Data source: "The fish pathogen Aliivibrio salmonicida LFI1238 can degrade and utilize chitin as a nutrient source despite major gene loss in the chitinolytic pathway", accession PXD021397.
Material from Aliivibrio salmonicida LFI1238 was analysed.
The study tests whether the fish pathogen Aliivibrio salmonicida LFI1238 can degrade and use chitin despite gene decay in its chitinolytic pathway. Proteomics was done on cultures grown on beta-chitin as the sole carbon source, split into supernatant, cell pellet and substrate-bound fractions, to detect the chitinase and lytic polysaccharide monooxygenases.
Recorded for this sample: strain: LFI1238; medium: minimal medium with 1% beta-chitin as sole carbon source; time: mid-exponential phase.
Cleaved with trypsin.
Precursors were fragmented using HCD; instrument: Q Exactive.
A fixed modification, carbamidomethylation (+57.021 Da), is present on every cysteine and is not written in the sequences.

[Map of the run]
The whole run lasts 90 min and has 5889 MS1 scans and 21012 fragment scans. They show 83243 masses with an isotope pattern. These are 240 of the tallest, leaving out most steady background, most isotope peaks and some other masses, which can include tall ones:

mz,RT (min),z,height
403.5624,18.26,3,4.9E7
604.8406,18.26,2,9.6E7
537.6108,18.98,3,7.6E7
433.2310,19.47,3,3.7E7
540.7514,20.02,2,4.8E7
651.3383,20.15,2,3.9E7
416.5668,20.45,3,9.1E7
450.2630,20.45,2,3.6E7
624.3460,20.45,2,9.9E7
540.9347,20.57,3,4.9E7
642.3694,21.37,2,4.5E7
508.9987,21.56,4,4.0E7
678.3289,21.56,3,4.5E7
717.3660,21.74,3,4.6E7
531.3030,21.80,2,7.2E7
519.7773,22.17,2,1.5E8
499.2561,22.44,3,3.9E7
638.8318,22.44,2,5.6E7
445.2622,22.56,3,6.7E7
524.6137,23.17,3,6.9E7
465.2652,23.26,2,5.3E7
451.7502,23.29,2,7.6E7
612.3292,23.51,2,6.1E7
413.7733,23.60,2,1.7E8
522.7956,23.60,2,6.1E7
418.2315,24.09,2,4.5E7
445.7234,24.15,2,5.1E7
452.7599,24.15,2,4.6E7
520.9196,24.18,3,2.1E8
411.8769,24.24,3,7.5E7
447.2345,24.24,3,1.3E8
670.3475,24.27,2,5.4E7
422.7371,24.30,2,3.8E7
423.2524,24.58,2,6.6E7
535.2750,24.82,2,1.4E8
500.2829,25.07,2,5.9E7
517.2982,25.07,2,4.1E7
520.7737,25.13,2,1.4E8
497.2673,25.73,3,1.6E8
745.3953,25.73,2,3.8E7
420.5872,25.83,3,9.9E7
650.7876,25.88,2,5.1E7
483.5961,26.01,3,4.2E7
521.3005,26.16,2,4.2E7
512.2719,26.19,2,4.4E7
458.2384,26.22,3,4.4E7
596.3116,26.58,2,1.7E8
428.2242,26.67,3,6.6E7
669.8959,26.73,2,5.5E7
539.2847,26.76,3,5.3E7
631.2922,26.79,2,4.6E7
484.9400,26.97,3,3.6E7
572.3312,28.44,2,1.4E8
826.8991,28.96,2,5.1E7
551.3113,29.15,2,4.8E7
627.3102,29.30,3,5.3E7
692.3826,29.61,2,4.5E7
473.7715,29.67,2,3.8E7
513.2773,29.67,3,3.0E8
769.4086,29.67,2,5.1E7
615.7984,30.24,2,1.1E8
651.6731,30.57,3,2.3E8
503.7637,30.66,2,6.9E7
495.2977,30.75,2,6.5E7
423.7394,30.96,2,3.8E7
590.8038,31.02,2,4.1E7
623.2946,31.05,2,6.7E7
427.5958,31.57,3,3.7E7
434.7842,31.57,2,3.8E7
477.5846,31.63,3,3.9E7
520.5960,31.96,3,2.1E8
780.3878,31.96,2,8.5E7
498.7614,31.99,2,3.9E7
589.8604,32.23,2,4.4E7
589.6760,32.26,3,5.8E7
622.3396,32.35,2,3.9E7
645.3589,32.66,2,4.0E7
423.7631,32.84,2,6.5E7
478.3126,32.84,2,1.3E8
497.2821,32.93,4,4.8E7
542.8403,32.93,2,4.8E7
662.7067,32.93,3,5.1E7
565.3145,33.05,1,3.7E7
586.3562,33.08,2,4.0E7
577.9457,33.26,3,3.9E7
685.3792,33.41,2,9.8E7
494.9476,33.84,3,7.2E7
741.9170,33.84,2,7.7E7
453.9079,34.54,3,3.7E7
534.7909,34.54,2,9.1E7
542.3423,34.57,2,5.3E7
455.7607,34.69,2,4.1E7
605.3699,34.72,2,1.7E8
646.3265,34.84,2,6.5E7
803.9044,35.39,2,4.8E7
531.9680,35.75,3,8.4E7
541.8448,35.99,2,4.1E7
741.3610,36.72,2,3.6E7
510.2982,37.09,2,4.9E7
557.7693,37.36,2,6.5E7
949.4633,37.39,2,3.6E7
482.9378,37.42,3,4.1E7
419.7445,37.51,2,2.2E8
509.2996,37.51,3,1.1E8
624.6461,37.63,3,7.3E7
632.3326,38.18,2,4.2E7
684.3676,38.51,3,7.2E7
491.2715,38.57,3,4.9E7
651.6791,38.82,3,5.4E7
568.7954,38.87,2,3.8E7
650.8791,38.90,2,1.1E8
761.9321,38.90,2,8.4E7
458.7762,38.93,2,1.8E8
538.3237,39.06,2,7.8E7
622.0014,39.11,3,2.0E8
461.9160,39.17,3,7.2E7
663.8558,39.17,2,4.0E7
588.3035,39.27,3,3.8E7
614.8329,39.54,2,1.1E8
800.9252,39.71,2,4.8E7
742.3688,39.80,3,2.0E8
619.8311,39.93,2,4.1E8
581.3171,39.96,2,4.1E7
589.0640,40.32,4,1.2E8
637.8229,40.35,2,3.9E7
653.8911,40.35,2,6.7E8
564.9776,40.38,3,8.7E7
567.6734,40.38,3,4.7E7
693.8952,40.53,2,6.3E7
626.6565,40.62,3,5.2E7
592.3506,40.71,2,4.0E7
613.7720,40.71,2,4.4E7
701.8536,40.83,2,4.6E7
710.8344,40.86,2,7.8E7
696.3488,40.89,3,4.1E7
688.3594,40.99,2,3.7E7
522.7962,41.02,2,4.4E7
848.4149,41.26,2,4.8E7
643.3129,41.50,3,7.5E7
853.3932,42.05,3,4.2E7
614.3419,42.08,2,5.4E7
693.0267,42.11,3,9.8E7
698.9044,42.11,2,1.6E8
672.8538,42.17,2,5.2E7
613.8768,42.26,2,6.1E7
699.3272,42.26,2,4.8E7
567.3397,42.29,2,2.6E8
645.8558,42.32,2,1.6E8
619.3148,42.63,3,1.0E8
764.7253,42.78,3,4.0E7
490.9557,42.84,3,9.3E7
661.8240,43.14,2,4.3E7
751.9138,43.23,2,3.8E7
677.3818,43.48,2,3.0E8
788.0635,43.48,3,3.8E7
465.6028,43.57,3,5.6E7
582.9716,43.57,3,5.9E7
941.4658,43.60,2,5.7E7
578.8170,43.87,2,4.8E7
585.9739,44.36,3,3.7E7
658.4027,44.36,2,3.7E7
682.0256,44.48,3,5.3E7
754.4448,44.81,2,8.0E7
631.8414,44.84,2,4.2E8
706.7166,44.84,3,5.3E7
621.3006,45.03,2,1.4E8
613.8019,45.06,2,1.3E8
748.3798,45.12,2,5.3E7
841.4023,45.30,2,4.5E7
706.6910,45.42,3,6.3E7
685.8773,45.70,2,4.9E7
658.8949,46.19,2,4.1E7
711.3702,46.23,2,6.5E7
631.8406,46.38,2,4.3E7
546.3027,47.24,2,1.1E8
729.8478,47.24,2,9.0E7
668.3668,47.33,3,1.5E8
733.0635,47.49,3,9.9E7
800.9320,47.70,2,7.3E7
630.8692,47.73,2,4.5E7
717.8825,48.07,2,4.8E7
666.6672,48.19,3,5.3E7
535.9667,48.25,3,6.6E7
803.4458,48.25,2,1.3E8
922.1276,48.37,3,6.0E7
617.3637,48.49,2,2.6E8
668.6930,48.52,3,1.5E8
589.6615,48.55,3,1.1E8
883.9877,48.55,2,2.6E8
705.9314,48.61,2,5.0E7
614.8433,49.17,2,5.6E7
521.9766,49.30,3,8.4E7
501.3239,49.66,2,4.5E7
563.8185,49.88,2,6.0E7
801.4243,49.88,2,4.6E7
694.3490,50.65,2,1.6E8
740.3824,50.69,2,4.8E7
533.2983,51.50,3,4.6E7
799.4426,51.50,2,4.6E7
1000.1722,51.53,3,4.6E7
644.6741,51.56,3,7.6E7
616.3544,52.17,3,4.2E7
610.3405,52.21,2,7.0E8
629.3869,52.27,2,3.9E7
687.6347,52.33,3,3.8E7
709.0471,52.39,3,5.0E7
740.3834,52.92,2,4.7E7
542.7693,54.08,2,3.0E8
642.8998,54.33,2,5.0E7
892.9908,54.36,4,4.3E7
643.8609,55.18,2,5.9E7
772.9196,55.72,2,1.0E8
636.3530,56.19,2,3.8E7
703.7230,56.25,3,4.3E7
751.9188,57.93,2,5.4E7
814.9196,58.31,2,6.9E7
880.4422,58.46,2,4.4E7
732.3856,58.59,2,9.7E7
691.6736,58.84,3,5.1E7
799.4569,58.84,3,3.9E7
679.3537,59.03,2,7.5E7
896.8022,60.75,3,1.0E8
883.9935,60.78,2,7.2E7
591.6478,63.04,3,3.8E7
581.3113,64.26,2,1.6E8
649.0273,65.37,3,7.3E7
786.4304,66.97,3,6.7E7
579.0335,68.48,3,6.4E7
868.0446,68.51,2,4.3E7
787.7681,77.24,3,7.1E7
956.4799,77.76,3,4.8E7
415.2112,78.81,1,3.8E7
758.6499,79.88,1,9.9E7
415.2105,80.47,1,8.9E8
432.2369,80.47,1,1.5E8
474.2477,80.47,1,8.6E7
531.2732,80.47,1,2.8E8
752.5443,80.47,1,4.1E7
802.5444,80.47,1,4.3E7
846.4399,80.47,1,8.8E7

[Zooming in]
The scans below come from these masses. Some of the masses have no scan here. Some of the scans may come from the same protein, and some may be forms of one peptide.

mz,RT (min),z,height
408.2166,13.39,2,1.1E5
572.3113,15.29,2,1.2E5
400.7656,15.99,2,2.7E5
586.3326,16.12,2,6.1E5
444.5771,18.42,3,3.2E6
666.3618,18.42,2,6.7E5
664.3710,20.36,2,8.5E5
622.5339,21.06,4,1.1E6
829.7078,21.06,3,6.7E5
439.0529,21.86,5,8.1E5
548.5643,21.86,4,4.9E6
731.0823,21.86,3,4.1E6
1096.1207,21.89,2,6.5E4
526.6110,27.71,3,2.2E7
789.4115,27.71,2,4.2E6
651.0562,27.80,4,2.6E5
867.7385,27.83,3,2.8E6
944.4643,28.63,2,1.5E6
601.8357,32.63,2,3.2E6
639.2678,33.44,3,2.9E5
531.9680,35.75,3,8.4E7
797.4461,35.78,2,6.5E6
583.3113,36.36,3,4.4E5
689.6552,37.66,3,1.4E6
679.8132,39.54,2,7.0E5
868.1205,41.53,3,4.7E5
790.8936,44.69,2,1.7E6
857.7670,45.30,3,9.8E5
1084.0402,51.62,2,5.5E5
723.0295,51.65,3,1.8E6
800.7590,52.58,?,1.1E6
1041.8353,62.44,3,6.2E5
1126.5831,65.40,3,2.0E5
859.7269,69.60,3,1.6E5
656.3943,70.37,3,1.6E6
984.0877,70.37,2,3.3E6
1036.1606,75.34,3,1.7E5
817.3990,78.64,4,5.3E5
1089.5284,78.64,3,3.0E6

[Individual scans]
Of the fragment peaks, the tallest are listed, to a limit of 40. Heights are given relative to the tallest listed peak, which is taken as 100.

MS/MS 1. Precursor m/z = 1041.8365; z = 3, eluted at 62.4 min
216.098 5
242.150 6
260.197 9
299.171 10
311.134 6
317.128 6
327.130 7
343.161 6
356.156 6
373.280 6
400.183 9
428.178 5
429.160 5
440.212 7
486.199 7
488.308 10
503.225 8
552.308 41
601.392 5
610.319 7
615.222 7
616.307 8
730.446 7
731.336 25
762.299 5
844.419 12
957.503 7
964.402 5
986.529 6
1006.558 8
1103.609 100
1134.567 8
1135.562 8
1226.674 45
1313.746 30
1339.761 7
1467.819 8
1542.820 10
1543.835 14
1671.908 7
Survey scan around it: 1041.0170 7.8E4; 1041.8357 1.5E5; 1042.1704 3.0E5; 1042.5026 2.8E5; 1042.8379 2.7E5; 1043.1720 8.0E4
Peak assignments:
216.098 QS internal
260.197 y2+
317.128 CVG internal
327.130 GGDP internal
343.161 IGGD internal
356.156 PGSN internal
373.280 y3+
428.178 b4-H2O+
429.160 b4-NH3+
488.308 y4+
503.225 PGSNF internal
552.308 y10++
601.392 y5+
615.222 b6-NH3+
616.307 PGSNFI internal
730.446 y6-H2O+
762.299 b7-NH3+
964.402 b9+
1006.558 y9+
1103.609 y10+
1313.746 y12+
1542.820 y15+
1543.835 y15+ M+1
ID: QTTDEGFGQSTCVGIGGDPIPGSNFIDILK
Assignment confidence: 90%

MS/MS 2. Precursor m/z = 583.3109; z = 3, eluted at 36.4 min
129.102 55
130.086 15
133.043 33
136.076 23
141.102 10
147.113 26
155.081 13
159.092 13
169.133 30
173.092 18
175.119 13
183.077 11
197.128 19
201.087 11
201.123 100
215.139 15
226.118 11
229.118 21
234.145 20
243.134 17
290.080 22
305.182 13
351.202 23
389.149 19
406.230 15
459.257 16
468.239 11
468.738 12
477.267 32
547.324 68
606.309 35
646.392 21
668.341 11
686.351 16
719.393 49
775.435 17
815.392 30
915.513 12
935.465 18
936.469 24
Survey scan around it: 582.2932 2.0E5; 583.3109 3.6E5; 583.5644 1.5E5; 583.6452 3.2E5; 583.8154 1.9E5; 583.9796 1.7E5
Peak assignments:
129.102 y1-H2O+
130.086 y1-NH3+
147.113 y1+
173.092 a2+
183.077 b2-H2O+
201.087 b2+
234.145 y2+
305.182 y3+
406.230 y4+
459.257 y5-H2O+
477.267 y5+
606.309 y6+
686.351 b6-H2O+
719.393 y7+
815.392 b7-H2O+
915.513 y9+
ID: EAFDKLEPVLEATASK
Assignment confidence: 99%
Probably mixed in: DLCEVPVGFK, 2+, precursor 582.29. Ions: b2+ 229.118, y3+ 351.202, b3+ 389.149, y5+ 547.324, y6+ 646.392, y7+ 775.435, y8+ 935.465

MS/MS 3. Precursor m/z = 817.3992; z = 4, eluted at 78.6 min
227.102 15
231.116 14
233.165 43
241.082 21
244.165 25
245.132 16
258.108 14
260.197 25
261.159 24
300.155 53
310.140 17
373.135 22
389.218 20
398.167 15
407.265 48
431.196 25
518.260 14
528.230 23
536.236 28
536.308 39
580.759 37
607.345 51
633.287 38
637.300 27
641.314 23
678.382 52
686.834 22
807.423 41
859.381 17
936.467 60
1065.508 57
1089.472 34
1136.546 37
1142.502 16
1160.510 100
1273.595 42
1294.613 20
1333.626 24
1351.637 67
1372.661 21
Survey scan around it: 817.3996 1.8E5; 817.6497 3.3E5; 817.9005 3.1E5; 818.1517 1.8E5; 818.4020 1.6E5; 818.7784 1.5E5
Peak assignments:
227.102 PE internal
231.116 VM internal
233.165 a2+
245.132 MI internal
258.108 QE internal
260.197 y2+
261.159 b2+
300.155 IGE internal
373.135 QED internal
389.218 b3+
407.265 y3+
431.196 MIGE internal
518.260 b4+
528.230 PETEA internal
536.308 y4+
607.345 y5+
633.287 b5+
641.314 PETEAI internal
678.382 y6+
807.423 y7+
859.381 b7+
936.467 y8+
1065.508 y9+
1089.472 b9+
1136.546 y10+
1142.502 b10-H2O+
1160.510 b10+
1273.595 b11+
1294.613 y12+
1333.626 y13-H2O+
1351.637 y13+
1372.661 b12+
ID: LFQEDPETEAIVMIGEIGGTAEEEAAEFIK
Assignment confidence: 99%

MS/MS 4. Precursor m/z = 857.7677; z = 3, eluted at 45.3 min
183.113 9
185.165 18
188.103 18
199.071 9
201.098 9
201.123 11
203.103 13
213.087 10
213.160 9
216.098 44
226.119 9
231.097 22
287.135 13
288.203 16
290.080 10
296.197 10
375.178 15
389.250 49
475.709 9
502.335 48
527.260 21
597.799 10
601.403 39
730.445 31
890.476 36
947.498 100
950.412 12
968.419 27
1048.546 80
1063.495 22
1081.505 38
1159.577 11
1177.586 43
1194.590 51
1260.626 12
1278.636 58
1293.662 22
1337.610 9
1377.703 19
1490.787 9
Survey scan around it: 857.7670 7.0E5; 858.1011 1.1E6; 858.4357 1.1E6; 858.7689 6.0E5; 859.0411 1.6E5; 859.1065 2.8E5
Peak assignments:
183.113 VT-H2O internal
185.165 LV-CO internal
188.103 a2+
199.071 b2-NH3+
201.123 VT internal
203.103 TE-CO internal
213.087 TE-H2O internal
213.160 LV internal
216.098 b2+
231.097 TE internal
287.135 b3+
288.203 y2+
290.080 CE internal
389.250 y3+
475.709 b8-H2O++
502.335 y4+
597.799 b10++
601.403 y5+
730.445 y6+
890.476 y7+
947.498 y8+
950.412 b8-H2O+
968.419 b8+
1048.546 y9+
1063.495 b9-H2O+
1081.505 b9+
1159.577 y10-H2O+
1177.586 y10+
1194.590 b10+
1260.626 y11-H2O+
1278.636 y11+
1293.662 b11+
1377.703 y12+
1490.787 y13+
ID: NTAQWEHTILVTETGCEVLTLR
Assignment confidence: 99%

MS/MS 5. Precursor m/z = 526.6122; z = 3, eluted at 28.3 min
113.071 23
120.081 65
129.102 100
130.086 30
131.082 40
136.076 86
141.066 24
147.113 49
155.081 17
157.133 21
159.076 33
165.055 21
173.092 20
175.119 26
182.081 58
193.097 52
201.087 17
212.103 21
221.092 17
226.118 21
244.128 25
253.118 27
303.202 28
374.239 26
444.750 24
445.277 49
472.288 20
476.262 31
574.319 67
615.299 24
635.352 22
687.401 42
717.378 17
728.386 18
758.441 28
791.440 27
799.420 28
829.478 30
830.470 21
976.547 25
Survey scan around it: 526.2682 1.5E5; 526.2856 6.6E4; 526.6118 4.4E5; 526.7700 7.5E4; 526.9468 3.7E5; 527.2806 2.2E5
Peak assignments:
120.081 immonium F
129.102 y1-H2O+
130.086 y1-NH3+
131.082 a2+
141.066 b2-H2O+
147.113 y1+
155.081 TA-H2O internal
159.076 b2+
173.092 TA internal
201.087 AE internal
212.103 b3-H2O+
244.128 DK internal
303.202 y3+
374.239 y4+
445.277 y5+
574.319 y6+
687.401 y7+
758.441 y8+
829.478 y9+
976.547 y10+
ID: GTAEDKFAALEAAGVK
Assignment confidence: 99%

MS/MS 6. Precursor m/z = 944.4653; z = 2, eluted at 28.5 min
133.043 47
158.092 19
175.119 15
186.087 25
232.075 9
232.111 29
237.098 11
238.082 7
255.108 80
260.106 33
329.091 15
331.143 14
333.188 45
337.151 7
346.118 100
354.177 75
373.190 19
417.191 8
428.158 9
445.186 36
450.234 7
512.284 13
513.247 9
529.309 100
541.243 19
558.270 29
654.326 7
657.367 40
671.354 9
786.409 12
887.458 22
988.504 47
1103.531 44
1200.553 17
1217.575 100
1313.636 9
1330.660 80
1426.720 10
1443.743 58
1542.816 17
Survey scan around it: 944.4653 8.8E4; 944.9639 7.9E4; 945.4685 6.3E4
Peak assignments:
133.043 immonium C(cam)
158.092 a2+
175.119 y1+
186.087 b2+
232.075 AC internal
232.111 CV-CO internal
260.106 CV internal
329.091 b3-NH3+
331.143 ACV internal
333.188 y3+
346.118 b3+
373.190 CVL internal
417.191 a4+
428.158 b4-NH3+
445.186 b4+
512.284 y5-NH3+
529.309 y5+
541.243 b5-NH3+
558.270 b5+
654.326 b6-NH3+
657.367 y6+
671.354 b6+
786.409 y7+
887.458 y8+
988.504 y9+
1103.531 y10+
1200.553 y11-NH3+
1217.575 y11+
1313.636 y12-NH3+
1330.660 y12+
1426.720 y13-NH3+
1443.743 y13+
1542.816 y14+
ID: NACVLLNDTTEQPVGTR
Assignment confidence: 99%

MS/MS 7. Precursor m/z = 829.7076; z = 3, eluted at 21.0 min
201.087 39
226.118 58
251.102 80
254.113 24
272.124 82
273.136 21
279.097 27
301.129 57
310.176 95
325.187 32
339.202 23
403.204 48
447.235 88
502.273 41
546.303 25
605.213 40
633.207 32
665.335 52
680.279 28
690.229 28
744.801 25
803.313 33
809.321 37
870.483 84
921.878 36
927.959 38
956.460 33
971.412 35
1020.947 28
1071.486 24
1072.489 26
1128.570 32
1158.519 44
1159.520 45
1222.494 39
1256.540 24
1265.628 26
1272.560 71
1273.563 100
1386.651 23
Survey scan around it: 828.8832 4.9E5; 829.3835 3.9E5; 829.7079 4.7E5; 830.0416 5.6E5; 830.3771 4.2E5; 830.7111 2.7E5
Peak assignments:
226.118 PQ internal
251.102 a2+
273.136 HY-CO internal
279.097 b2+
301.129 HY internal
310.176 y2+
325.187 PQV internal
447.235 y3+
546.303 y4+
605.213 a5+
633.207 b5+
680.279 b12++
690.229 b6+
744.801 b13++
803.313 b7+
809.321 b14++
870.483 y7+
921.878 b16++
927.959 y16++
971.412 b17++
1020.947 b18++
1128.570 y9+
1222.494 b11+
1265.628 y10+
ID: DYCGHGIGSQFHEEPQVVHYK
Assignment confidence: 99%
Probably mixed in: EAAINSDQYYVNNR, 2+, precursor 828.88. Ions: b2+ 201.087, b3+ 272.124, y3+ 403.204, y4+ 502.273, y5+ 665.335, y7+ 956.460, y8+ 1071.486, y9+ 1158.519, y10+ 1272.560

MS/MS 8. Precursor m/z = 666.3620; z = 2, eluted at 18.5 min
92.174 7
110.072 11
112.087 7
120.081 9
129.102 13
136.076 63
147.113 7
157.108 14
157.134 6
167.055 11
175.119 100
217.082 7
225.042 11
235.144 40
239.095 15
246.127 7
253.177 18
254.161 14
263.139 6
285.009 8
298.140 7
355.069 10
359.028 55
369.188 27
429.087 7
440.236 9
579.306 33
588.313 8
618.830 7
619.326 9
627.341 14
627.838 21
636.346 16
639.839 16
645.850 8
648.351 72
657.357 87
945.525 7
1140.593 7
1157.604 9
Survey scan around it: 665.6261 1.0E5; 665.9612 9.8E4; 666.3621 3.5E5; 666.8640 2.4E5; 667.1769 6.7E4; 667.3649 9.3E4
Peak assignments:
112.087 immonium R-NH3
120.081 immonium F
157.108 y1-H2O+
175.119 y1+
254.161 b2+
369.188 b3+
579.306 b10++
588.313 y10++
657.357 precursor-H2O++
945.525 y8-H2O+
1157.604 b10+
ID: RPDGSIIRFDR
Assignment confidence: 90%

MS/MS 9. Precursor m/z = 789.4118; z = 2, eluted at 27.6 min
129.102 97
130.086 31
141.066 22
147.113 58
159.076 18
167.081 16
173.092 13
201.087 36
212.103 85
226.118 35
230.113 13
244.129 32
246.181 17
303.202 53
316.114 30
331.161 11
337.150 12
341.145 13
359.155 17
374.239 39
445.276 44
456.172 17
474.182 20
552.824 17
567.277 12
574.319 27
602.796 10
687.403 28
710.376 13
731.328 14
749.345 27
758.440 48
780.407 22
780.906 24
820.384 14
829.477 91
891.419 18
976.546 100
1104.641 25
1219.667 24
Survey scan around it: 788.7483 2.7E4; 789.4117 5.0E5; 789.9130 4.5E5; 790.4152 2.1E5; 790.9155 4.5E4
Same neutral mass as scan 5, in a different charge state. Shared peaks include that scan's y3+, y4+, y5+, y6+, y7+, y8+, y9+ and y10+.
Peak assignments:
129.102 y1-H2O+
130.086 y1-NH3+
141.066 b2-H2O+
147.113 y1+
159.076 b2+
173.092 TA internal
201.087 AE internal
212.103 b3-H2O+
230.113 b3+
244.129 DK internal
246.181 y2+
303.202 y3+
316.114 AED internal
331.161 a4+
341.145 b4-H2O+
359.155 b4+
374.239 y4+
445.276 y5+
456.172 b5-H2O+
474.182 b5+
552.824 y11++
567.277 b11++
574.319 y6+
602.796 b12++
687.403 y7+
710.376 y14++
731.328 b7-H2O+
749.345 b7+
758.440 y8+
780.407 precursor-H2O++
780.906 precursor-H2O++ M+1
820.384 b8+
829.477 y9+
891.419 b9+
976.546 y10+
1104.641 y11+
1219.667 y12+
ID: GTAEDKFAALEAAGVK
Assignment confidence: 99%

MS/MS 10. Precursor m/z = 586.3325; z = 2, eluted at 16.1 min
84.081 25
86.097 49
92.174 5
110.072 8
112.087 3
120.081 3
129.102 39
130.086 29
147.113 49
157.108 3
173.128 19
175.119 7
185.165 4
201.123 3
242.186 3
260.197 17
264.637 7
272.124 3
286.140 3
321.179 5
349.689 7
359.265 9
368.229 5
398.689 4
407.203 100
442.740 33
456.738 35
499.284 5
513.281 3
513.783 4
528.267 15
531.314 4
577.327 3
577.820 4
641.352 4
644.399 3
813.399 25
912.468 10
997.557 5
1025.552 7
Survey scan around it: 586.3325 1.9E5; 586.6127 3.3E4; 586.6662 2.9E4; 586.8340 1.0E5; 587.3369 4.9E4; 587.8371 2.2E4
Peak assignments:
84.081 immonium K-NH3
86.097 immonium L/I
110.072 immonium H
112.087 immonium R-NH3
129.102 y1-H2O+
130.086 y1-NH3+
147.113 y1+
242.186 y2-H2O+
260.197 y2+
272.124 GDV internal
286.140 IGD internal
321.179 b5++
349.689 b6++
359.265 y3+
398.689 b7-NH3++
407.203 b7++
456.738 b8++
513.281 b9++
513.783 b9++ M+1
528.267 b4+
531.314 y5+
577.327 precursor-H2O++
577.820 precursor-NH3++
641.352 b5+
644.399 y6+
813.399 b7+
912.468 b8+
997.557 a9+
1025.552 b9+
ID: RYAHIGDVIK
Assignment confidence: 99%

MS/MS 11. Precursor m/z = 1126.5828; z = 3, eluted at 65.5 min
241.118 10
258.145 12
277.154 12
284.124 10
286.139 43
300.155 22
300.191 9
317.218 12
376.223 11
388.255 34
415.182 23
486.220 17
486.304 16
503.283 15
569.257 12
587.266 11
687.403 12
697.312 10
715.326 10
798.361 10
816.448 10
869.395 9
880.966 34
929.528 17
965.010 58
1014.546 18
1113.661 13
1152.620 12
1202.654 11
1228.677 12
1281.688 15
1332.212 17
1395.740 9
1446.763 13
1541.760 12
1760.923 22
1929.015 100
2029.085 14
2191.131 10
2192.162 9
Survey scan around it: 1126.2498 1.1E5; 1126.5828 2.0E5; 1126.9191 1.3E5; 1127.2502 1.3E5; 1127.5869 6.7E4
Peak assignments:
258.145 a3+
277.154 IY internal
286.139 b3+
300.155 AVE internal
300.191 y3-NH3+
317.218 y3+
376.223 VIY internal
388.255 y4+
415.182 b4+
486.220 b5+
503.283 y5+
569.257 b6-H2O+
587.266 b6+
687.403 y7+
697.312 b8-H2O+
715.326 b8+
798.361 b9-H2O+
816.448 y8+
869.395 b10-H2O+
880.966 y16++
929.528 y9+
965.010 y18++
1014.546 y19++
1113.661 y11+
1152.620 y21++
1228.677 y12+
1395.740 y27++
1760.923 y16+
1929.015 y18+
2191.131 y20+
ID: DAVEATGATASVIYVPAPFCKDAILEAIDAGIK at M+1
Assignment confidence: 99%

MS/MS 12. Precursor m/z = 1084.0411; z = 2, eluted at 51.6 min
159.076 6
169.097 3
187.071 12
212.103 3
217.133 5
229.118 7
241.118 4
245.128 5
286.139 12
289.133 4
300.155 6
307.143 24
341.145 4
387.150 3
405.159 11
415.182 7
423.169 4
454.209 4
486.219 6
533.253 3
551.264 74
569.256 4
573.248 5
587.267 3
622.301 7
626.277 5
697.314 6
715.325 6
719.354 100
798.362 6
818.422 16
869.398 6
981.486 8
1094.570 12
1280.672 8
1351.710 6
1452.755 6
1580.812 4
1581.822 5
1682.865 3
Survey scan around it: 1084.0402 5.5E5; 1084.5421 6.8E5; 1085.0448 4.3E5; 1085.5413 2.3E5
Peak assignments:
159.076 a2+
169.097 PA internal
187.071 b2+
217.133 PF-CO internal
229.118 VE internal
245.128 PF internal
286.139 b3+
289.133 y2-H2O+
300.155 AVE internal
307.143 y2+
405.159 PFC internal
415.182 b4+
454.209 y3+
486.219 b5+
533.253 y4-H2O+
551.264 y4+
569.256 b6-H2O+
573.248 PAPFC internal
587.267 b6+
622.301 y5+
626.277 b7-H2O+
697.314 b8-H2O+
715.325 b8+
719.354 y6+
798.362 b9-H2O+
818.422 y7+
869.398 b10-H2O+
981.486 y8+
1094.570 y9+
1280.672 y11+
1351.710 y12+
1452.755 y13+
1580.812 y15+
1581.822 y15+ M+1
ID: DAVEATGATASVIYVPAPFCK
Assignment confidence: 99%

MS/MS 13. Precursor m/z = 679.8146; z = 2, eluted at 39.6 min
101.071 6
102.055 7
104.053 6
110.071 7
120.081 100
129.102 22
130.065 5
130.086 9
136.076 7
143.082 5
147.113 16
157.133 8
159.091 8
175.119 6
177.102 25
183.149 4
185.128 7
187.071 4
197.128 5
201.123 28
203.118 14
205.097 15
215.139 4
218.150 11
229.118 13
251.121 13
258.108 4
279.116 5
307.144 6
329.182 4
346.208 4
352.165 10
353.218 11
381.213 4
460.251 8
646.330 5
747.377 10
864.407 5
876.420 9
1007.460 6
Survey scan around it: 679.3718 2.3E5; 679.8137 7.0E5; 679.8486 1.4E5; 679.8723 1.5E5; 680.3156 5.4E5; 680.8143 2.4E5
Peak assignments:
101.071 immonium Q
102.055 immonium E
104.053 immonium M
120.081 immonium F
129.102 y1-H2O+
130.086 y1-NH3+
147.113 y1+
159.091 immonium W
177.102 a2+
201.123 y2-NH3+
205.097 b2+
218.150 y2+
251.121 FM-CO internal
279.116 FM internal
329.182 y3-NH3+
346.208 y3+
352.165 b3+
460.251 y4+
646.330 y5+
747.377 y6+
876.420 y7+
1007.460 y8+
ID: GFFMETWNQAK
Assignment confidence: 99%

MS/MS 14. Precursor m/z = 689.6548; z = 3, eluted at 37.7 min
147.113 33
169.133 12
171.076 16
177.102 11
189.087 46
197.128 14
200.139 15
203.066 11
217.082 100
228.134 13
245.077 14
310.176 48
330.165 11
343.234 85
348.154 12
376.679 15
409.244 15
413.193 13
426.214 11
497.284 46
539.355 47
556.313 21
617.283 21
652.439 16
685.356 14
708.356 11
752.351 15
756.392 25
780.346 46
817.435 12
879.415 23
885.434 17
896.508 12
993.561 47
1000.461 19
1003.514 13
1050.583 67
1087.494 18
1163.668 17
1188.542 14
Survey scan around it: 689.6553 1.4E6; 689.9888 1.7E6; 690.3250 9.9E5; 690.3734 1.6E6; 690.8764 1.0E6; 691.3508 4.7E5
Peak assignments:
147.113 y1+
177.102 a2+
310.176 y2+
348.154 AEF internal
409.244 y3+
413.193 b4+
556.313 y4+
617.283 b6+
685.356 y5+
752.351 a7+
756.392 y6+
780.346 b7+
879.415 b8+
885.434 y7+
1000.461 y8+
1087.494 y9+
1188.542 y10+
ID: GFAHGFYVTSDEAEFVYK
Assignment confidence: 99%

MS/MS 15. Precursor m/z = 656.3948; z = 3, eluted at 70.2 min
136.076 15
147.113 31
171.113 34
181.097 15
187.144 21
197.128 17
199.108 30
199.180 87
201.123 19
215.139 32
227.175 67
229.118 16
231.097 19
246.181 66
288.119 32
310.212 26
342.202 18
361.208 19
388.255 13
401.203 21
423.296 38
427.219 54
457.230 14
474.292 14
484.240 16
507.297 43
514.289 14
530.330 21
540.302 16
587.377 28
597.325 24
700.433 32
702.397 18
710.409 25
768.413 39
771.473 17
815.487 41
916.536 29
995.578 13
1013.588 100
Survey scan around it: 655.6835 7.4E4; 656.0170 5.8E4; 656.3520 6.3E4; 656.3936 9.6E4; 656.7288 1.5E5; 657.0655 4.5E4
Peak assignments:
147.113 y1+
171.113 GI internal
181.097 PT-H2O internal
187.144 IT-CO internal
197.128 IT-H2O internal
199.108 PT internal
199.180 a2+
215.139 IT internal
227.175 b2+
229.118 LD internal
231.097 TE internal
246.181 y2+
288.119 TEG internal
342.202 LDL internal
361.208 y3+
401.203 ITEG internal
423.296 b4-H2O+
427.219 PTLD internal
457.230 DLLD internal
474.292 y4+
507.297 y9++
540.302 PTLDL internal
587.377 y5+
702.397 y6+
815.487 y7+
916.536 y8+
995.578 y9-H2O+
1013.588 y9+
ID: LIITITEGIPTLDLLDVK
Assignment confidence: 99%
Probably mixed in: ISGYMLESALEAGLAAAGLK, 3+, precursor 655.68. Ions: b2+ 201.123, y4+ 388.255, y6+ 530.330, y8+ 700.433, y9+ 771.473

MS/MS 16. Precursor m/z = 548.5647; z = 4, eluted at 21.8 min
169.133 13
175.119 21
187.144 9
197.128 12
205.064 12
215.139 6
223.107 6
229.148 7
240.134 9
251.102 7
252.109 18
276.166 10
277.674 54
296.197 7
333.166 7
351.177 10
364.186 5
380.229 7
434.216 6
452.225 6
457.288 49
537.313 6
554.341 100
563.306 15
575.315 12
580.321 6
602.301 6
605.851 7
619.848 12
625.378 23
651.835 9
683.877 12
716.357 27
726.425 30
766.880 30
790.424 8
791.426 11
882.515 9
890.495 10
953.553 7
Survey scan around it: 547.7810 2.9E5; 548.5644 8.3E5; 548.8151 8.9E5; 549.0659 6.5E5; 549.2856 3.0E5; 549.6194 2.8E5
Peak assignments:
169.133 PV-CO internal
175.119 y1+
197.128 PV internal
223.107 SY-CO internal
229.148 y4++
251.102 SY internal
252.109 b2+
277.674 y5++
296.197 PVV internal
333.166 b3-H2O+
351.177 b3+
364.186 SYI internal
380.229 PPGK internal
434.216 b4-H2O+
452.225 b4+
457.288 y4+
537.313 y5-NH3+
554.341 y5+
563.306 b10++
580.321 b5+
619.848 b11++
625.378 y6+
683.877 b13++
726.425 y7+
882.515 y9+
953.553 y10+
ID: HNVTKPVVSYIAGVTAPPGKR
Assignment confidence: 99%

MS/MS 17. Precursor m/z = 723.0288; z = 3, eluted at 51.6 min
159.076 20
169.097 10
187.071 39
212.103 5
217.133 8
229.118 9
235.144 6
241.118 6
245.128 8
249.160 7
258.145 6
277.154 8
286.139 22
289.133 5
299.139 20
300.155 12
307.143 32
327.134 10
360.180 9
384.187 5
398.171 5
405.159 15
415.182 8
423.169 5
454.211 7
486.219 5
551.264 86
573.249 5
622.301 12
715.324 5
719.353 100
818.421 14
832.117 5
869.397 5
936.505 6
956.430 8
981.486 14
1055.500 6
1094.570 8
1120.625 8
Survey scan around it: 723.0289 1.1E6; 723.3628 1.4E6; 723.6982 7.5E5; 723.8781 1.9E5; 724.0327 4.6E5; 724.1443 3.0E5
Same neutral mass as scan 12, at another charge and at about the same time. Recurring here: that scan's y2+, y3+, y4+, y5+, y6+, y7+, y8+ and y9+.
Peak assignments:
159.076 a2+
169.097 PA internal
187.071 b2+
217.133 PF-CO internal
229.118 VE internal
245.128 PF internal
249.160 IY-CO internal
258.145 a3+
277.154 IY internal
286.139 b3+
289.133 y2-H2O+
300.155 AVE internal
307.143 y2+
360.180 y6++
405.159 PFC internal
415.182 b4+
454.211 y3+
486.219 b5+
551.264 y4+
573.249 PAPFC internal
622.301 y5+
715.324 b8+
719.353 y6+
818.421 y7+
869.397 b10-H2O+
956.430 b11-H2O+
981.486 y8+
1055.500 b12-H2O+
1094.570 y9+
ID: DAVEATGATASVIYVPAPFCK
Assignment confidence: 99%

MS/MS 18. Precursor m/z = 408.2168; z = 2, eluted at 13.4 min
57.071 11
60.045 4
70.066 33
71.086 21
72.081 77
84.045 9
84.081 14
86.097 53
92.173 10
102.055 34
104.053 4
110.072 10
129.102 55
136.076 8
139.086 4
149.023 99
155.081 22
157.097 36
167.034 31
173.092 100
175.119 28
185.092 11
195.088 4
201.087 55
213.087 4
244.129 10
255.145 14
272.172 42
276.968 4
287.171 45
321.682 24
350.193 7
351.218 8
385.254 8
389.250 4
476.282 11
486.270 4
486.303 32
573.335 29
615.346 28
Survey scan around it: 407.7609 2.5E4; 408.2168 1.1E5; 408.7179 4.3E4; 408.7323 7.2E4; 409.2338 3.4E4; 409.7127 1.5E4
Peak assignments:
70.066 immonium P
84.045 immonium E-H2O
86.097 immonium L/I
102.055 immonium E
173.092 a2+
175.119 y1+
201.087 b2+
255.145 y2-NH3+
272.172 y2+
385.254 y3+
486.303 y4+
615.346 y5+
ID: AEETIPR
Assignment confidence: 99%
Probably mixed in: VGSPSITR, 2+, precursor 408.73. Ions: b2+ 157.097, b3+ 244.129, y3+ 389.250, y4+ 476.282, y5+ 573.335

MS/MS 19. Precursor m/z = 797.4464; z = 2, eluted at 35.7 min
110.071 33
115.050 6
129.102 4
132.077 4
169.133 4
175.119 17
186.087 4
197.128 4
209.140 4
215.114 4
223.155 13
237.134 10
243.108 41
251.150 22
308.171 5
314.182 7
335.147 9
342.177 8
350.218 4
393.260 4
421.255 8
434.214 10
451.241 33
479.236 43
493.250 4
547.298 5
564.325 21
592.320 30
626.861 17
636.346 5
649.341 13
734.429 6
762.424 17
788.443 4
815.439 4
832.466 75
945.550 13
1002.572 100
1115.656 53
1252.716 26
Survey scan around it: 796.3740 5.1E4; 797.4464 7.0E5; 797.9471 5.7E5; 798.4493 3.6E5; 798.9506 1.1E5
Peak assignments:
110.071 immonium H
115.050 b2+
169.133 PV-CO internal
175.119 y1+
186.087 GQ internal
197.128 PV internal
209.140 VH-CO internal
215.114 a3+
223.155 HL-CO internal
237.134 VH internal
243.108 b3+
251.150 HL internal
308.171 HLG internal
314.182 a4+
342.177 b4+
350.218 VHL internal
421.255 HLGL internal
451.241 a5+
479.236 b5+
564.325 a6+
592.320 b6+
626.861 y11++
636.346 y5+
649.341 b7+
734.429 a8+
762.424 b8+
788.443 precursor-H2O++
815.439 y7-NH3+
832.466 y7+
945.550 y8+
1002.572 y9+
1115.656 y10+
1252.716 y11+
ID: GGQVHLGLPVFNTVR
Assignment confidence: 99%

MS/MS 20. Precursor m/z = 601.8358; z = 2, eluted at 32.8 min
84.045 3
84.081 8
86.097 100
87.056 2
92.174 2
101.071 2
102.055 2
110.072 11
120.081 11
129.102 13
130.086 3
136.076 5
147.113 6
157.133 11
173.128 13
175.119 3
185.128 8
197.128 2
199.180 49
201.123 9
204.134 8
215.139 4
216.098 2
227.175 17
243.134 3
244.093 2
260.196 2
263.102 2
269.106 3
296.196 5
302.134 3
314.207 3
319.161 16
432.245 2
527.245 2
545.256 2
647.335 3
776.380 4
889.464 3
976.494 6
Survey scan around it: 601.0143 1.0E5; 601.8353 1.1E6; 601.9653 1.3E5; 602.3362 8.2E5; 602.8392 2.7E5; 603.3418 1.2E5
Peak assignments:
84.045 immonium E-H2O
84.081 immonium K-NH3
86.097 immonium L/I
101.071 immonium Q
102.055 immonium E
129.102 y1-H2O+
130.086 y1-NH3+
147.113 y1+
302.134 b3+
ID: SDVLETGLLQK
Assignment confidence: 60%

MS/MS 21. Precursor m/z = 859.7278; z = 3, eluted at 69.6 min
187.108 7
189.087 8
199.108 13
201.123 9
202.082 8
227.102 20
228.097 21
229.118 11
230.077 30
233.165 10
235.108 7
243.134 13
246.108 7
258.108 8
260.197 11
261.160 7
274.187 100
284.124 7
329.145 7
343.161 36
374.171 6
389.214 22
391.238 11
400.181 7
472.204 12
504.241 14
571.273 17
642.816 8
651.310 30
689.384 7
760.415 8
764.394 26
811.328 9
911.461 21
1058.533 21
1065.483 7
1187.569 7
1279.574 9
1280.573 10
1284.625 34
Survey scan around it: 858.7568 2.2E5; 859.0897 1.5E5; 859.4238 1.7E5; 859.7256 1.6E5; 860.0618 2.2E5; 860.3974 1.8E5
Peak assignments: none
ID: unidentified

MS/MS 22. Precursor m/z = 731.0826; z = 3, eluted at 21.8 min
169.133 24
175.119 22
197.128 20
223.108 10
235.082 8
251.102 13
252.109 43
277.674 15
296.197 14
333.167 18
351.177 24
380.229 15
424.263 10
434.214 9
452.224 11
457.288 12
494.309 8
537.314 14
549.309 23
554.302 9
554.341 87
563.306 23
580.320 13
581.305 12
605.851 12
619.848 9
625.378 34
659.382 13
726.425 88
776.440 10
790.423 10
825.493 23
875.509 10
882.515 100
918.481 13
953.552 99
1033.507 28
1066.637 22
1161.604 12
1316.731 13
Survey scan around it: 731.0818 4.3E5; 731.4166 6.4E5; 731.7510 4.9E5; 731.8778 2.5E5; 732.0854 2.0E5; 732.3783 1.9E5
The same neutral mass as scan 16, in a different charge state and at about the same time. Shared peaks include scan 16's y1+, y4+, y5+, y5++, y6+, y7+, y9+ and y10+.
Peak assignments:
169.133 PV-CO internal
175.119 y1+
197.128 PV internal
223.108 SY-CO internal
235.082 b2-NH3+
251.102 SY internal
252.109 b2+
277.674 y5++
296.197 PVV internal
333.167 b3-H2O+
351.177 b3+
380.229 PPGK internal
434.214 b4-H2O+
452.224 b4+
457.288 y4+
537.314 y5-NH3+
554.302 b10-H2O++
554.341 y5+
563.306 b10++
580.320 b5+
619.848 b11++
625.378 y6+
726.425 y7+
776.440 b7+
825.493 y8+
875.509 b8+
882.515 y9+
953.552 y10+
1066.637 y11+
1316.731 y13+
ID: HNVTKPVVSYIAGVTAPPGKR
Assignment confidence: 99%

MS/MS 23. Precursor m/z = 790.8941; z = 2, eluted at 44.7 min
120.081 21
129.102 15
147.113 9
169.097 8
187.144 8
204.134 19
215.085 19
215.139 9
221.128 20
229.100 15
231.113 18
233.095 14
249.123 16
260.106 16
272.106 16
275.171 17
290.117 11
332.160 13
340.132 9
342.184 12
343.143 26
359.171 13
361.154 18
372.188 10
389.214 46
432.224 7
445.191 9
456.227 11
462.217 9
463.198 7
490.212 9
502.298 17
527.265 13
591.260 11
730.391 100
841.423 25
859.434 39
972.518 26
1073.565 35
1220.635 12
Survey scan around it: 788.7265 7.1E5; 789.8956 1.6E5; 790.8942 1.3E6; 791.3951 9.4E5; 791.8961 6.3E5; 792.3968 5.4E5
Peak assignments:
120.081 immonium F
129.102 y1-H2O+
147.113 y1+
187.144 TI-CO internal
204.134 y2+
215.085 MT-H2O internal
215.139 TI internal
221.128 TF-CO internal
229.100 PM internal
231.113 TF-H2O internal
233.095 MT internal
249.123 TF internal
260.106 b3+
272.106 GMT-H2O internal
275.171 y3+
290.117 GMT internal
342.184 PMI internal
343.143 b4-H2O+
359.171 MIN internal
361.154 b4+
372.188 y4-NH3+
389.214 y4+
456.227 PMIN internal
490.212 b5-H2O+
502.298 y5+
527.265 PMINA internal
591.260 b6-H2O+
730.391 y7+
841.423 y8-H2O+
859.434 y8+
972.518 y9+
1073.565 y10+
1220.635 y11+
ID: AGMTFTIEPMINAGK
Assignment confidence: 99%

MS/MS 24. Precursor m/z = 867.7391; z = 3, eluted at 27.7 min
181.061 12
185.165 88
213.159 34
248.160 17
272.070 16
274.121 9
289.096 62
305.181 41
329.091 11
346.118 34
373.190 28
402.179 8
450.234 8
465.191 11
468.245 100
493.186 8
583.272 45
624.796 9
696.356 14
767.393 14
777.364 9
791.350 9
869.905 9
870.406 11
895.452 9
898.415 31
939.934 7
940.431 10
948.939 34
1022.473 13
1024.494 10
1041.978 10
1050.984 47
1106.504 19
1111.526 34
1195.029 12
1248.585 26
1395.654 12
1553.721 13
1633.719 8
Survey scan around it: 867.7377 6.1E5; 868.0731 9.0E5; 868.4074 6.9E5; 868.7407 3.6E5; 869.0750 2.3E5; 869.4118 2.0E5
Peak assignments:
185.165 a2+
213.159 b2+
248.160 y2+
274.121 IC internal
289.096 CQ internal
305.181 y3+
346.118 CQG internal
373.190 b3+
402.179 ICQ internal
450.234 y4-H2O+
468.245 y4+
493.186 CQGF internal
583.272 y5+
624.796 y11++
696.356 y6+
767.393 y7+
777.364 y14++
869.905 y16++
870.406 y16++ M+1
895.452 y8+
898.415 y17++
939.934 y18-H2O++
940.431 y18-NH3++
948.939 y18++
1022.473 y19++
1024.494 y9+
1041.978 y20-H2O++
1050.984 y20++
1106.504 y21-NH3++
1111.526 y10+
1195.029 y22++
1248.585 y11+
1395.654 y12+
1553.721 y14+
ID: VICQGFTGGQGTFHSEQAIDYGTK
Assignment confidence: 99%

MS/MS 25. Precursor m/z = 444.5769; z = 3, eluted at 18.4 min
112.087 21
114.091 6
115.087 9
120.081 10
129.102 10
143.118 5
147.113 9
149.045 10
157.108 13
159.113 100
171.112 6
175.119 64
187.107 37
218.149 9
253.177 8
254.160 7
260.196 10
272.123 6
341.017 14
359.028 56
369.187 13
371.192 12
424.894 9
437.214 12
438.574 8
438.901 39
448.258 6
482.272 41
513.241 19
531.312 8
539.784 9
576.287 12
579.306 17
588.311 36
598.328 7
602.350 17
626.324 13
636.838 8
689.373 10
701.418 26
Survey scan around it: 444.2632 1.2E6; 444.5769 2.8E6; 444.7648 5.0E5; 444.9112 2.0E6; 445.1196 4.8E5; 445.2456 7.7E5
Same neutral mass as scan 8, in a different charge state and at about the same time. Shared peaks include scan 8's b2+, b3+, b10++, y1+ and y10++.
Peak assignments:
112.087 immonium R-NH3
120.081 immonium F
157.108 y1-H2O+
175.119 y1+
254.160 b2+
369.187 b3+
437.214 y3+
438.574 precursor-H2O+++
438.901 precursor-NH3+++
448.258 b8++
482.272 y8++
513.241 b5+
539.784 y9++
576.287 y4-NH3+
579.306 b10++
588.311 y10++
598.328 a6+
626.324 b6+
689.373 y5-NH3+
ID: RPDGSIIRFDR
Assignment confidence: 99%

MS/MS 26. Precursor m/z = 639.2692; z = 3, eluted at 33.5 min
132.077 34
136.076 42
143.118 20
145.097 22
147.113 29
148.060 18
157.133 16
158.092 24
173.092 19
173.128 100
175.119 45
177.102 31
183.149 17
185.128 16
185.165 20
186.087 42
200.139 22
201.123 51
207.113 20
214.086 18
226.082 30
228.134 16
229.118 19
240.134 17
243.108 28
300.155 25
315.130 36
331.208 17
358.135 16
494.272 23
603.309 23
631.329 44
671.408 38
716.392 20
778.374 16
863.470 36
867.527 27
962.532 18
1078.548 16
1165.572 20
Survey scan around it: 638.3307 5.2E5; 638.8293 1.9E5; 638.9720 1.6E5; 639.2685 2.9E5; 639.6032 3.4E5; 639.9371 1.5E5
Peak assignments: none
ID: not identified
Seems to contain ions of: SLTADDFSGNYIHYGVR, 3+, precursor 638.97. Ions: y1+ 175.119, b2+ 201.123, y3+ 331.208, y4+ 494.272, y5+ 631.329, y9+ 1078.548, y10+ 1165.572

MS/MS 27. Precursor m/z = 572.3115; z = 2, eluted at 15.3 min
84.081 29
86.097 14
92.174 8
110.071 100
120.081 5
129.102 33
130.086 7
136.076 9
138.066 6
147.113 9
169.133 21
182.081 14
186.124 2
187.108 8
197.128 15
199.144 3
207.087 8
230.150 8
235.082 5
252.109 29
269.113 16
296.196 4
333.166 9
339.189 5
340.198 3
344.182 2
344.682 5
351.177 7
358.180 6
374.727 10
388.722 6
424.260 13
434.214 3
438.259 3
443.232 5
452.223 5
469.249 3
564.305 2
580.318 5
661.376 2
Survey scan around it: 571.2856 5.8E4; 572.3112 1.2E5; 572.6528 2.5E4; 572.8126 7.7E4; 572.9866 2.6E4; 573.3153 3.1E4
Compared with scan 22, the neutral mass is about 1047.62 Da lighter. Recurring here: that scan's b2+, b3+, b4+ and b5+. Shifted by that mass: that scan's y13+ to 269.113 (y2+ here).
Peak assignments:
84.081 immonium K-NH3
110.071 immonium H
136.076 immonium Y
169.133 PV-CO internal
182.081 y1+
187.108 VS internal
197.128 PV internal
199.144 VV internal
230.150 TK internal
235.082 b2-NH3+
252.109 b2+
269.113 y2+
296.196 PVV internal
333.166 b3-H2O+
339.189 b6++
351.177 b3+
388.722 b7++
434.214 b4-H2O+
438.259 b8++
452.223 b4+
564.305 y5+
580.318 b5+
ID: HNVTKPVVSY
Assignment confidence: 99%

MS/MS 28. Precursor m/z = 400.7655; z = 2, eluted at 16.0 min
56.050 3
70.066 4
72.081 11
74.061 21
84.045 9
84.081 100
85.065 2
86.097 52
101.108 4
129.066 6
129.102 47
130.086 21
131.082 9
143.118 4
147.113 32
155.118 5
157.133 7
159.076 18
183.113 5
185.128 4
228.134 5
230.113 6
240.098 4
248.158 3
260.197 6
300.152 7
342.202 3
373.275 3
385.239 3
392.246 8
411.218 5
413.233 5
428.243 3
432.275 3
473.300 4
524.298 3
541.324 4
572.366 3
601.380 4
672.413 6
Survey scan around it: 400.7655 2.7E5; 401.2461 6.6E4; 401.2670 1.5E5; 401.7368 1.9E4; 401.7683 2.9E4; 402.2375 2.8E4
Peak assignments:
86.097 immonium L/I
101.108 a1+
130.086 y1-NH3+
147.113 y1+
183.113 b2-NH3+
260.197 y2+
300.152 AID internal
373.275 y3+
392.246 precursor-NH3++
411.218 b4-NH3+
413.233 AIDI internal
428.243 b4+
524.298 b5-NH3+
541.324 b5+
601.380 y5+
672.413 y6+
ID: KAIDIIK
Assignment confidence: 50%
Other possibilities: KALDIIK (50%)
These differ only by I and L, which have the same mass.

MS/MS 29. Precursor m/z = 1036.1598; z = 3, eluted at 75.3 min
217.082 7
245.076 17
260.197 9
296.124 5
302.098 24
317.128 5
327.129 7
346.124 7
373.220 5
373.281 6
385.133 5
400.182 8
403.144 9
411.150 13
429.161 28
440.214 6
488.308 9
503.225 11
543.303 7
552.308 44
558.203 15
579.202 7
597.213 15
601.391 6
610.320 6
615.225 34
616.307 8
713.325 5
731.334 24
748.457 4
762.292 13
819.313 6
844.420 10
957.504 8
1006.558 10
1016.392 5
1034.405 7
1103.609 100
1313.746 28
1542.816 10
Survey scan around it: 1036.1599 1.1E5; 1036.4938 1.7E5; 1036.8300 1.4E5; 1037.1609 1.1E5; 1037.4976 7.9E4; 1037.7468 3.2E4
Compared with scan 1, the neutral mass is about 17.03 Da lighter. Recurring here: scan 1's y3+, y4+, y5+, y9+, y10+, y10++, y12+ and y15+.
Peak assignments:
217.082 TD internal
245.076 DE internal
260.197 y2+
296.124 b3-H2O+
302.098 DEG internal
317.128 CVG internal
327.129 GGDP internal
346.124 TDE internal
373.281 y3+
403.144 TDEG internal
411.150 b4-H2O+
429.161 b4+
488.308 y4+
503.225 PGSNF internal
543.303 y10-H2O++
552.308 y10++
558.203 b5+
597.213 b6-H2O+
601.391 y5+
615.225 b6+
616.307 PGSNFI internal
748.457 y6+
762.292 b7+
819.313 b8+
1006.558 y9+
1016.392 b10-H2O+
1034.405 b10+
1103.609 y10+
1313.746 y12+
1542.816 y15+
ID: (pyro)-QTTDEGFGQSTCVGIGGDPIPGSNFIDILK
Assignment confidence: 99%

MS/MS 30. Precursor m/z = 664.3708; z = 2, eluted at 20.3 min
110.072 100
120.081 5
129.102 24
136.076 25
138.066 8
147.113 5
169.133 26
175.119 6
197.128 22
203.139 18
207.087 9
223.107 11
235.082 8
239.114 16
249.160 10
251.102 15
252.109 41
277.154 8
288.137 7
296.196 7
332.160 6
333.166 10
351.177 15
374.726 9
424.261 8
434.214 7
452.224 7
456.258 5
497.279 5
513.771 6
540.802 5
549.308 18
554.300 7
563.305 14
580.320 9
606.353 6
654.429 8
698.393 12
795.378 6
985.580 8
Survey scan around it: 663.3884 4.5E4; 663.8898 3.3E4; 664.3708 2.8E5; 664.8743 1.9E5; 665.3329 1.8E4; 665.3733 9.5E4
Against scan 27, this peptide measures about 184.12 Da heavier. Shared peaks include scan 27's b2+, b3+, b4+ and b5+.
Peak assignments:
110.072 immonium H
136.076 immonium Y
169.133 PV-CO internal
197.128 PV internal
203.139 y2+
223.107 SY-CO internal
235.082 b2-NH3+
249.160 YI-CO internal
251.102 SY internal
252.109 b2+
277.154 YI internal
296.196 PVV internal
333.166 b3-H2O+
351.177 b3+
434.214 b4-H2O+
452.224 b4+
554.300 b10-H2O++
563.305 b10++
580.320 b5+
ID: HNVTKPVVSYIA
Assignment confidence: 80%

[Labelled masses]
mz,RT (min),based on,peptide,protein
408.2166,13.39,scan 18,AEETIPR,map
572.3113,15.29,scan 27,HNVTKPVVSY,sucD
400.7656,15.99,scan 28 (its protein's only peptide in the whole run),KAIDIIK (I or L uncertain),Outer membrane assembly protein (B6EIY8) (rests on one peptide)
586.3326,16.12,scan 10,RYAHIGDVIK,rplN
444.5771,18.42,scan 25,RPDGSIIRFDR,rplN
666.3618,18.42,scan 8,RPDGSIIRFDR,rplN
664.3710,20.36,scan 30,HNVTKPVVSYIA (uncertain),"sucD, if the peptide is right"
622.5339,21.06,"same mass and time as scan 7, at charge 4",DYCGHGIGSQFHEEPQVVHYK,map
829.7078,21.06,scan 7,DYCGHGIGSQFHEEPQVVHYK,map
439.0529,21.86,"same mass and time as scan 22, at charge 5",HNVTKPVVSYIAGVTAPPGKR,sucD
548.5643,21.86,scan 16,HNVTKPVVSYIAGVTAPPGKR,sucD
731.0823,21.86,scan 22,HNVTKPVVSYIAGVTAPPGKR,sucD
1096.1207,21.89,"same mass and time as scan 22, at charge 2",HNVTKPVVSYIAGVTAPPGKR,sucD
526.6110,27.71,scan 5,GTAEDKFAALEAAGVK,sucD
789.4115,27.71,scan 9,GTAEDKFAALEAAGVK,sucD
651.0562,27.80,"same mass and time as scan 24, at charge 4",VICQGFTGGQGTFHSEQAIDYGTK,sucD
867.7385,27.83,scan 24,VICQGFTGGQGTFHSEQAIDYGTK,sucD
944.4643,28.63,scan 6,NACVLLNDTTEQPVGTR,rplN
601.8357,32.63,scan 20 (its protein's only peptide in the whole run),SDVLETGLLQK (uncertain),"endopeptidase La (B6ELS4), if the peptide is right (rests on one peptide)"
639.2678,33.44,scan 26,unassigned,-
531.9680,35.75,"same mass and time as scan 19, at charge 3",GGQVHLGLPVFNTVR,sucD
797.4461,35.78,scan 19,GGQVHLGLPVFNTVR,sucD
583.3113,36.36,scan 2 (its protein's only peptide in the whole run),EAFDKLEPVLEATASK,L-threonate dehydrogenase (B6EQ89) (rests on one peptide)
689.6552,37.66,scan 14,GFAHGFYVTSDEAEFVYK,rmlC
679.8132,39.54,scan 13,GFFMETWNQAK,rmlC
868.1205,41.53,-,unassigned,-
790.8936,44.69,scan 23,AGMTFTIEPMINAGK,map
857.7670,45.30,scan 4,NTAQWEHTILVTETGCEVLTLR,map
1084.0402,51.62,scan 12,DAVEATGATASVIYVPAPFCK,sucD
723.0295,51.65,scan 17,DAVEATGATASVIYVPAPFCK,sucD
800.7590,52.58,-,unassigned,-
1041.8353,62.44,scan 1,QTTDEGFGQSTCVGIGGDPIPGSNFIDILK,sucD
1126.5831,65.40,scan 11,DAVEATGATASVIYVPAPFCKDAILEAIDAGIK at M+1,sucD
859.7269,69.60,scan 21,unassigned,-
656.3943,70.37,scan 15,LIITITEGIPTLDLLDVK,sucD
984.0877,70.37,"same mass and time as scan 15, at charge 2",LIITITEGIPTLDLLDVK,sucD
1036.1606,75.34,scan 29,(pyro)-QTTDEGFGQSTCVGIGGDPIPGSNFIDILK,sucD
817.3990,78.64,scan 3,LFQEDPETEAIVMIGEIGGTAEEEAAEFIK,sucD
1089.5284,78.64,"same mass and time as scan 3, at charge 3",LFQEDPETEAIVMIGEIGGTAEEEAAEFIK,sucD

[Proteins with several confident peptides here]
- Scans 1, 3, 5, 9, 11, 12, 15, 16, 17, 19, 22, 24, 27 and 29: 10 peptides of Succinate--CoA ligase [ADP-forming] subunit alpha (sucD, B6EHV7). These scans cover residues 11-34, 44-109, 164-244 and 257-272 of its 290 residues. Scan 30 may belong here too.
- Scans 4, 7, 18 and 23: 4 peptides of Methionine aminopeptidase (map, B6EK58). These scans cover residues 179-199, 208-222 and 242-270 of its 275 residues.
- Scans 6, 8, 10 and 25: 3 peptides of Large ribosomal subunit protein uL14 (rplN, B6EPT5). These scans cover residues 31-40 and 71-98 of its 123 residues.
- Scans 13 and 14: 2 peptides of dTDP-4-dehydrorhamnose 3,5-epimerase (rmlC, B6EHC9). These scans cover residues 24-34 and 116-133 of its 184 residues.